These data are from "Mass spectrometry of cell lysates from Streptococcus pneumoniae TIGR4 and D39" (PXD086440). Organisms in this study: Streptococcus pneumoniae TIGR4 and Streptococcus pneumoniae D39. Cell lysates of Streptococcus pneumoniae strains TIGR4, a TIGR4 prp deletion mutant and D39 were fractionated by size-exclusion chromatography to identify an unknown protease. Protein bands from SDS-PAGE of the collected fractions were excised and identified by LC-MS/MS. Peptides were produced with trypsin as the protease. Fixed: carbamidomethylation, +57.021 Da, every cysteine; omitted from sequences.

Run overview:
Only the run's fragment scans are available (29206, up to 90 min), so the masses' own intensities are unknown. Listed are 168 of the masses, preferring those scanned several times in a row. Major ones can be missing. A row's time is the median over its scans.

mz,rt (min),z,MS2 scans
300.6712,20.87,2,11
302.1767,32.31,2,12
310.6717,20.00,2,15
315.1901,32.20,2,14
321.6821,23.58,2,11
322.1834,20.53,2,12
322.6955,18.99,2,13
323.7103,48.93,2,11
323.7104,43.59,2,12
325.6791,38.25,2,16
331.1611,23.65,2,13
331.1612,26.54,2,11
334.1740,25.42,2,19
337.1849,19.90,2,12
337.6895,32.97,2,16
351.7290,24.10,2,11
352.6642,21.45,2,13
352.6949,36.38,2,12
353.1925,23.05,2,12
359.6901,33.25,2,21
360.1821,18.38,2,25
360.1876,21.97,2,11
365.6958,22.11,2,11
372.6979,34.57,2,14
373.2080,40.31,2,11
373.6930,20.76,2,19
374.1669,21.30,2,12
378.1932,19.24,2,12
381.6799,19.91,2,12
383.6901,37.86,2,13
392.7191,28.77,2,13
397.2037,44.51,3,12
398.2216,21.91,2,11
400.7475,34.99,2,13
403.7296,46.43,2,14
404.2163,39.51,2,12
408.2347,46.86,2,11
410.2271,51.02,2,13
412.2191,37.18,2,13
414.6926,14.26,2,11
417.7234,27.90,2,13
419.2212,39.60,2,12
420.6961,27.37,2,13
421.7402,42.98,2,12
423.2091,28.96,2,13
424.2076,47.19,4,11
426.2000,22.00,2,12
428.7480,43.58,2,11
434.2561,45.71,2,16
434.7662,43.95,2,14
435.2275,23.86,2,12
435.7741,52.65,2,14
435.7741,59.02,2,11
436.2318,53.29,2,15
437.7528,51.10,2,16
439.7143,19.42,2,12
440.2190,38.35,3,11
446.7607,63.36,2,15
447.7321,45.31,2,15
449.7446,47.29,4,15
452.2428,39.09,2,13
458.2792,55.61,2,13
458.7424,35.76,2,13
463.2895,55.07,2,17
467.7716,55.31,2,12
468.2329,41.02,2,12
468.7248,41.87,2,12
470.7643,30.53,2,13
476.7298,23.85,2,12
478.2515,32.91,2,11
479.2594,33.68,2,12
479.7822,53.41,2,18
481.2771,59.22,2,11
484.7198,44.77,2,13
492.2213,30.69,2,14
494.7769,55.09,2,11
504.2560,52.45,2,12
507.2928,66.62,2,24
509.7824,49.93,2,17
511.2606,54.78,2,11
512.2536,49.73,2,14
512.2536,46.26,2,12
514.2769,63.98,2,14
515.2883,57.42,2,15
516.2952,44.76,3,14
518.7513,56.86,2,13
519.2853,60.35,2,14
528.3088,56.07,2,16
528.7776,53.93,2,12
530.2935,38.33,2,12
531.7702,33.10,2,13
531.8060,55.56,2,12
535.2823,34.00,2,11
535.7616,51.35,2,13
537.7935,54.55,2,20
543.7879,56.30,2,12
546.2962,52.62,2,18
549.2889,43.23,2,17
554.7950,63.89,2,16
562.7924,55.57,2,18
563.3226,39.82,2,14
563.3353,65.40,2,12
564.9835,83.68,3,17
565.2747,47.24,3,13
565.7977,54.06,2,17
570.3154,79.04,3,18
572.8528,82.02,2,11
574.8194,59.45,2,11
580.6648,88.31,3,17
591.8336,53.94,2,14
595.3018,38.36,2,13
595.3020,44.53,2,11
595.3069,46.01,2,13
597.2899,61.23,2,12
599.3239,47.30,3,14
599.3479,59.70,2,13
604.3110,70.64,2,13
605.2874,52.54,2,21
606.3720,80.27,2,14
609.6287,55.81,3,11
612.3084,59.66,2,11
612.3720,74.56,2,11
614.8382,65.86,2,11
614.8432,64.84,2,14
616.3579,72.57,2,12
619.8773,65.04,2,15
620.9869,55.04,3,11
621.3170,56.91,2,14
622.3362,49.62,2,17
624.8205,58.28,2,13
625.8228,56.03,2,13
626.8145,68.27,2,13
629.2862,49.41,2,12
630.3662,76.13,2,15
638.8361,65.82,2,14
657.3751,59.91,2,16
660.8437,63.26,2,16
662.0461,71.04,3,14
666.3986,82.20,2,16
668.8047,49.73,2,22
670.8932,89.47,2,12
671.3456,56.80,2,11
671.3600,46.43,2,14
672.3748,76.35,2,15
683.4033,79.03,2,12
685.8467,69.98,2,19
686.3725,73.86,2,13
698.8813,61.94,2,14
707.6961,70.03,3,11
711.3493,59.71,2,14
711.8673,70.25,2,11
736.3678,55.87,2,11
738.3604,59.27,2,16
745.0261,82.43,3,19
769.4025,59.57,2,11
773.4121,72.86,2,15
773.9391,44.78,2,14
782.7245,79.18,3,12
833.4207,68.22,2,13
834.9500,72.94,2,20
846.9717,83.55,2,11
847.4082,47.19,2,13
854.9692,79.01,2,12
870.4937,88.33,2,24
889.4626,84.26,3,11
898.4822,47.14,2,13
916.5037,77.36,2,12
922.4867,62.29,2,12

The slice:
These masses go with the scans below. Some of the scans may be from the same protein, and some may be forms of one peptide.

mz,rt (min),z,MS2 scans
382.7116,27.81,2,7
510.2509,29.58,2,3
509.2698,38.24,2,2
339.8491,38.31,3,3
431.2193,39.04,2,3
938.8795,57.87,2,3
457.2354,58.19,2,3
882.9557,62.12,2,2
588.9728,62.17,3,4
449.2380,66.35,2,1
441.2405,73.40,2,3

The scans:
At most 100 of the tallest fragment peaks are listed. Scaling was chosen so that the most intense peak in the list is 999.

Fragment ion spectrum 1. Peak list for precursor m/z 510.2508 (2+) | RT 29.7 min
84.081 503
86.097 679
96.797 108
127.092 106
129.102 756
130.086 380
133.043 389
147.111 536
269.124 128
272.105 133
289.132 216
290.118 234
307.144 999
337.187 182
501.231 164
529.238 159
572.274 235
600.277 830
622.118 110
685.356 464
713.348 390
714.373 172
Explained peaks: 147.111: y1 +K | 307.144: y2 +C | 529.238: b4 | 600.277: b5 +A | 713.348: b6 +I | 129.102: y1-18 | 130.086: y1-17 | 289.132: y2-18 | 290.118: y2-17 | 269.124: b2-17 | 84.081: imm. K-17 | 86.097: imm. L/I | 133.043: imm. C(cam)
Call: ERENAICK
Match probability: 99%
Protein: Aspartate--ammonia ligase (asnA, Q04IJ8)

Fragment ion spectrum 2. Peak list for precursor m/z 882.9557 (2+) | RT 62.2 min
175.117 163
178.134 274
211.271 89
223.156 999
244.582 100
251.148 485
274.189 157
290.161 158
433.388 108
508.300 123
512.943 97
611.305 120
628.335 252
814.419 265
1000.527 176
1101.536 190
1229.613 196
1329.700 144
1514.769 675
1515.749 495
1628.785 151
Explained peaks: 175.117: y1 +R | 274.189: y2 +V | 628.335: y5 +PQE | 814.419: y6 +W | 1000.527: y8 +SV | 1229.613: y10 +QT | 1514.769: y13 +GEV | 251.148: b2 +HI | 611.305: y5-17 | 290.161: b3-18 | 223.156: a2
Call: HIGEVQTSVWPQEVR
Match probability: 99%
Protein: Aspartate--ammonia ligase (asnA, Q04IJ8)

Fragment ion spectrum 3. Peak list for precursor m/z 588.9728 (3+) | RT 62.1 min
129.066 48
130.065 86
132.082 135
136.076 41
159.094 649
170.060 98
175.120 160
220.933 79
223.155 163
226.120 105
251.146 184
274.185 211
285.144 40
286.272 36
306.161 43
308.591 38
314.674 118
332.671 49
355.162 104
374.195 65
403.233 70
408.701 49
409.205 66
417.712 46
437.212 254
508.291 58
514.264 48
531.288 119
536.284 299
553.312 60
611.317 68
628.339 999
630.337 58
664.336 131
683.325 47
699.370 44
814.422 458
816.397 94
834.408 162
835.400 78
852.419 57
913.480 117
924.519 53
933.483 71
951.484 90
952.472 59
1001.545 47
Same neutral mass as scan 2, at another charge and at about the same time. The peaks in common include that scan's b2, y1, y2, y5 and y6.
Explained peaks: 175.120: y1 +R | 274.185: y2 +V | 403.233: y3 +E | 531.288: y4 +Q | 628.339: y5 +P | 314.674: y5^2 | 814.422: y6 +W | 913.480: y7 +V | 251.146: b2 +HI | 437.212: b4 +GE | 536.284: b5 +V | 664.336: b6 +Q | 332.671: b6^2 | 852.419: b8 +TS | 951.484: b9 +V | 514.264: y4-17 | 611.317: y5-17 | 306.161: y5-17^2 | 374.195: b7-18^2 | 834.408: b8-18 | 835.400: b8-17 | 417.712: b8-18^2 | 933.483: b9-18 | 223.155: a2 | 226.120: int(PQ) | 355.162: int(PQE) | 159.094: imm. W
Call: HIGEVQTSVWPQEVR
Match probability: 99%
Protein: Aspartate--ammonia ligase (asnA, Q04IJ8)

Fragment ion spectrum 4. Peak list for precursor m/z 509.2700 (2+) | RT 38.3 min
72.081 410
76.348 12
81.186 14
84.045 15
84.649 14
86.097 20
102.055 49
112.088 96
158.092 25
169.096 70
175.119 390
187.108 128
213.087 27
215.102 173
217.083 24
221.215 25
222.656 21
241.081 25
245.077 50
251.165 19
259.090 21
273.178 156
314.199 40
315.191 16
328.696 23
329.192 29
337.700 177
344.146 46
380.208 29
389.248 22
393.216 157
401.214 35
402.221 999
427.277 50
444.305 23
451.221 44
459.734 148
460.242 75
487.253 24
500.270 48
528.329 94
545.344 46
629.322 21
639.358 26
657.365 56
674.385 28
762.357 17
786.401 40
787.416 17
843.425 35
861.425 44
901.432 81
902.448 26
Explained peaks: 175.119: y1 +R | 444.305: y3 +LR | 545.344: y4 +T | 273.178: y4^2 | 674.385: y5 +E | 337.700: y5^2 | 402.221: y6^2 +E | 459.734: y7^2 +D | 215.102: b2 +VD | 344.146: b3 +E | 843.425: b7 | 158.092: y1-17 | 314.199: y2-17 | 427.277: y3-17 | 528.329: y4-17 | 657.365: y5-17 | 328.696: y5-18^2 | 329.192: y5-17^2 | 786.401: y6-17 | 393.216: y6-18^2 | 901.432: y7-17 | 451.221: y7-17^2 | 187.108: a2 | 500.270: p-18^2 | 217.083: int(DE-28) | 241.081: int(EE-18) | 245.077: int(DE) | 259.090: int(EE) | 72.081: imm. V | 84.045: imm. E-18 | 86.097: imm. L/I | 102.055: imm. E | 112.088: imm. R-17
Call: VDEETLRR
Match probability: 99%
Protein: Aspartate--ammonia ligase (asnA, Q04IJ8)

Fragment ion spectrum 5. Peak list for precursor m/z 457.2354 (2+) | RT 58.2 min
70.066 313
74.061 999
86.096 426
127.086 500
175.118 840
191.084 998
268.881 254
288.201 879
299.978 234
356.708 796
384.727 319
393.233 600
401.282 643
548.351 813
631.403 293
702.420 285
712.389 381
Explained peaks: 175.118: y1 +R | 288.201: y2 +L | 401.282: y3 +L | 548.351: y4 +F | 191.084: a2 | 86.096: imm. L/I
Call: M[Oxidation]AM[Oxidation]FLLR
Match probability: 99%
Protein: Aspartate--ammonia ligase (asnA, Q04IJ8)

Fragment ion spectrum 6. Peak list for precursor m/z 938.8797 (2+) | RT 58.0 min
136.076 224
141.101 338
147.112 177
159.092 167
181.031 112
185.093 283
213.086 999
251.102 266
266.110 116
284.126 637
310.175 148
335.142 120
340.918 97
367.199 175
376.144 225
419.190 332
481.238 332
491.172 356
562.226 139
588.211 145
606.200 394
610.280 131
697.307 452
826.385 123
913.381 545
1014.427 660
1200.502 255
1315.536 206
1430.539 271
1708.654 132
Explained peaks: 147.112: y1 +K | 310.175: y2 +Y | 367.199: y3 +G | 481.238: y4 +N | 610.280: y5 +E | 697.307: y6 +S | 913.381: y8 +SE | 1014.427: y9 +T | 1200.502: y10 +W | 1315.536: y11 +D | 1430.539: y12 +D | 1708.654: y14 +DY | 284.126: b3 +APD | 266.110: b3-18 | 141.101: a2 | 185.093: int(PD-28) | 213.086: int(PD) | 491.172: int(PDYD) | 606.200: int(PDYDD) | 136.076: imm. Y | 159.092: imm. W
Call: APDYDDWTSESENGYK
Match probability: 99%
Protein: Aspartate--ammonia ligase (asnA, Q04IJ8)

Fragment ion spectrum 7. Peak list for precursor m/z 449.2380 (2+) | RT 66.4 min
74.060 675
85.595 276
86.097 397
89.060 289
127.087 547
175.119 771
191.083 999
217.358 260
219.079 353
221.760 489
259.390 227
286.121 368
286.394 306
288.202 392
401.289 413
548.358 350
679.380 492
Against scan 5, this peptide measures about 15.99 Da lighter. The peaks in common include that scan's y1, y2, y3 and y4.
Explained peaks: 175.119: y1 +R | 288.202: y2 +L | 401.289: y3 +L | 548.358: y4 +F | 219.079: b2 +M[Oxidation]A | 286.121: b3-64 | 191.083: a2 | 86.097: imm. L/I
Call: M[Oxidation]AMFLLR
Match probability: 95%
Protein: Aspartate--ammonia ligase (asnA, Q04IJ8)

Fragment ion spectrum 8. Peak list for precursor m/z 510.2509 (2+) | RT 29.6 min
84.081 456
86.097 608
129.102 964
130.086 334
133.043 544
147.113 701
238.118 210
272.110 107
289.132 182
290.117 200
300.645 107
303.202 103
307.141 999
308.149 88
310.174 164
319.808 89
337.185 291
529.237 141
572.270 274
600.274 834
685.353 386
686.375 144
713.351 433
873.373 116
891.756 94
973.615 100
Same precursor as scan 1 and at about the same time. The peaks in common include that scan's b4, b5, b6, y1 and y2.
Explained peaks: 147.113: y1 +K | 307.141: y2 +C | 529.237: b4 | 600.274: b5 +A | 300.645: b5^2 | 713.351: b6 +I | 873.373: b7 +C | 129.102: y1-18 | 130.086: y1-17 | 289.132: y2-18 | 290.117: y2-17 | 84.081: imm. K-17 | 86.097: imm. L/I | 133.043: imm. C(cam)
Call: ERENAICK
Match probability: 99%
Protein: Aspartate--ammonia ligase (asnA, Q04IJ8)

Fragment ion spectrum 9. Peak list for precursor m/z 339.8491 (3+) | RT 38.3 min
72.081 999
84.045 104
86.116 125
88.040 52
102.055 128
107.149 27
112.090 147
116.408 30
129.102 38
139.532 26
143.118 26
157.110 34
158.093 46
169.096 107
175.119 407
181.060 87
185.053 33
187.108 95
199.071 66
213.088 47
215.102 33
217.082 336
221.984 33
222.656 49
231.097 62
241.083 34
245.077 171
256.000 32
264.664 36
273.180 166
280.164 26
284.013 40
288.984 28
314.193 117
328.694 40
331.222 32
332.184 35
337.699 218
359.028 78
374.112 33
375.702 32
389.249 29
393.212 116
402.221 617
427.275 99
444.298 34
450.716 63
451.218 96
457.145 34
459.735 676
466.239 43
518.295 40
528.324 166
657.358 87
Same neutral mass as scan 4, in a different charge state and at about the same time. The peaks in common include that scan's b2, y1, y3, y4^2, y5^2, y6^2 and y7^2.
Explained peaks: 175.119: y1 +R | 331.222: y2 +R | 444.298: y3 +L | 222.656: y3^2 | 273.180: y4^2 +T | 337.699: y5^2 +E | 402.221: y6^2 +E | 459.735: y7^2 +D | 215.102: b2 +VD | 157.110: y1-18 | 158.093: y1-17 | 314.193: y2-17 | 427.275: y3-17 | 528.324: y4-17 | 264.664: y4-17^2 | 657.358: y5-17 | 328.694: y5-18^2 | 393.212: y6-18^2 | 451.218: y7-17^2 | 187.108: a2 | 213.088: int(ET-18) | 217.082: int(DE-28) | 231.097: int(ET) | 245.077: int(DE) | 72.081: imm. V | 84.045: imm. E-18 | 88.040: imm. D | 102.055: imm. E
Call: VDEETLRR
Match probability: 99%
Protein: Aspartate--ammonia ligase (asnA, Q04IJ8)

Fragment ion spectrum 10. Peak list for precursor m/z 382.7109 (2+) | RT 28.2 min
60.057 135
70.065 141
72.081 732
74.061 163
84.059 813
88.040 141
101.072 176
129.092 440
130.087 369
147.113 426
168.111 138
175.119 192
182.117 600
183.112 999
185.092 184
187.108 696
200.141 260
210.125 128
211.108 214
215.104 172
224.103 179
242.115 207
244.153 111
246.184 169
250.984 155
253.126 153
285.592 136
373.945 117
Explained peaks: nothing assigned
Call: no reliable match

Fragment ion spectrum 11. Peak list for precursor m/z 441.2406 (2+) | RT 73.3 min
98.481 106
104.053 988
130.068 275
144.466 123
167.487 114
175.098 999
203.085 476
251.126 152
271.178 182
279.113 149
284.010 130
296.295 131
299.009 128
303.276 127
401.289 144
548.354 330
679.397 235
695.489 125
Against scan 7, this peptide measures about 15.99 Da lighter. Recurring here: that scan's y3 and y4. Shifted by that mass: that scan's b2 to 203.085.
Explained peaks: 401.289: y3 +LLR | 548.354: y4 +F | 679.397: y5 +M | 203.085: b2 +MA | 271.178: y2-17 | 104.053: imm. M
Call: MAMFLLR
Match probability: 98%
Protein: Aspartate--ammonia ligase (asnA, Q04IJ8)

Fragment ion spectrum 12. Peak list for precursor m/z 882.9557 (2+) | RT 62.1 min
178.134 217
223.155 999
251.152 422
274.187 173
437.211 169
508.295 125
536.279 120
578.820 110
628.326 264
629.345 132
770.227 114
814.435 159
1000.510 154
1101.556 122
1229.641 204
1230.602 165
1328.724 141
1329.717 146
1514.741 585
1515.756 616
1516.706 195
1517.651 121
Same precursor as scan 2 and at about the same time. The peaks in common include scan 2's b2, y2, y5, y6, y8 and y13.
Explained peaks: 274.187: y2 +VR | 628.326: y5 +PQE | 814.435: y6 +W | 1000.510: y8 +SV | 1101.556: y9 +T | 1229.641: y10 +Q | 1514.741: y13 +GEV | 251.152: b2 +HI | 437.211: b4 +GE | 536.279: b5 +V | 223.155: a2 | 1515.756: y13+i
Call: HIGEVQTSVWPQEVR
Match probability: 99%
Protein: Aspartate--ammonia ligase (asnA, Q04IJ8)

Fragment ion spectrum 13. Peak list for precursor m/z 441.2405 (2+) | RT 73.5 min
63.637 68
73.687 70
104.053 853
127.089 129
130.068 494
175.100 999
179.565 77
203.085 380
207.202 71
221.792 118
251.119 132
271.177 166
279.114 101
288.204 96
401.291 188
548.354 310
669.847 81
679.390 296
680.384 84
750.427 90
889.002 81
The same precursor as scan 11 and at about the same time. Recurring here: that scan's b2, y3, y4 and y5.
Explained peaks: 288.204: y2 +LR | 401.291: y3 +L | 548.354: y4 +F | 679.390: y5 +M | 750.427: y6 +A | 203.085: b2 +MA | 271.177: y2-17 | 251.119: int(MF-28) | 279.114: int(MF) | 104.053: imm. M
Call: MAMFLLR
Match probability: 99%
Protein: Aspartate--ammonia ligase (asnA, Q04IJ8)

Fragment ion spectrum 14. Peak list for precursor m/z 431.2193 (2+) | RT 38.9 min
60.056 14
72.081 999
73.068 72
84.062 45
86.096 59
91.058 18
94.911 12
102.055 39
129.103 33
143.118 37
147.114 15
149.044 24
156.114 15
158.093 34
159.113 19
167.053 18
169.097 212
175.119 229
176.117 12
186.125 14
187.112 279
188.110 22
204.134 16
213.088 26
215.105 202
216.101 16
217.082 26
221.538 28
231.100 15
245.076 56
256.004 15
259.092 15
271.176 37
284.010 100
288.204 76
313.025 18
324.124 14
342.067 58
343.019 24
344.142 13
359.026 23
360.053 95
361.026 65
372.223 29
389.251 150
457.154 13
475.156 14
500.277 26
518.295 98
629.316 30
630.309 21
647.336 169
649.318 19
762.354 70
Against scan 4, the neutral mass is about 156.10 Da lighter. The peaks in common include that scan's b2, b3 and y1. Shifted by that mass: scan 4's y3 to 288.204 (y2 here), y4 to 389.251 (y3 here), y5 to 518.295 (y4 here).
Explained peaks: 175.119: y1 +R | 288.204: y2 +L | 389.251: y3 +T | 518.295: y4 +E | 647.336: y5 +E | 762.354: y6 +D | 215.105: b2 +VD | 344.142: b3 +E | 158.093: y1-17 | 271.176: y2-17 | 372.223: y3-17 | 500.277: y4-18 | 630.309: y5-17 | 213.088: int(ET-18) | 217.082: int(DE-28) | 231.100: int(ET) | 245.076: int(DE) | 259.092: int(EE) | 72.081: imm. V | 86.096: imm. L/I | 102.055: imm. E
Call: VDEETLR
Match probability: 99%
Protein: Aspartate--ammonia ligase (asnA, Q04IJ8)

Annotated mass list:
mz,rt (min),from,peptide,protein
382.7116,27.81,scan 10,not assigned,-
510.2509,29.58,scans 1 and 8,ERENAICK,asnA
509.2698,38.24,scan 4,VDEETLRR,asnA
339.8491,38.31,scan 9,VDEETLRR,asnA
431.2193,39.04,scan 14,VDEETLR,asnA
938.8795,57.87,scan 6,APDYDDWTSESENGYK,asnA
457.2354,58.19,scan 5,M[Oxidation]AM[Oxidation]FLLR,asnA
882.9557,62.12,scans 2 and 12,HIGEVQTSVWPQEVR,asnA
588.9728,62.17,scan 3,HIGEVQTSVWPQEVR,asnA
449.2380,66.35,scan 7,M[Oxidation]AMFLLR,asnA
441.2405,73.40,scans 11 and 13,MAMFLLR,asnA

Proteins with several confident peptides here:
- Scans 1, 2, 3, 4, 5, 6, 7, 8, 9, 11, 12, 13 and 14: 6 peptides of Aspartate--ammonia ligase (asnA, Q04IJ8). These scans cover residues 184-191, 215-230, 256-263, 300-306 and 309-323 of its 330 residues.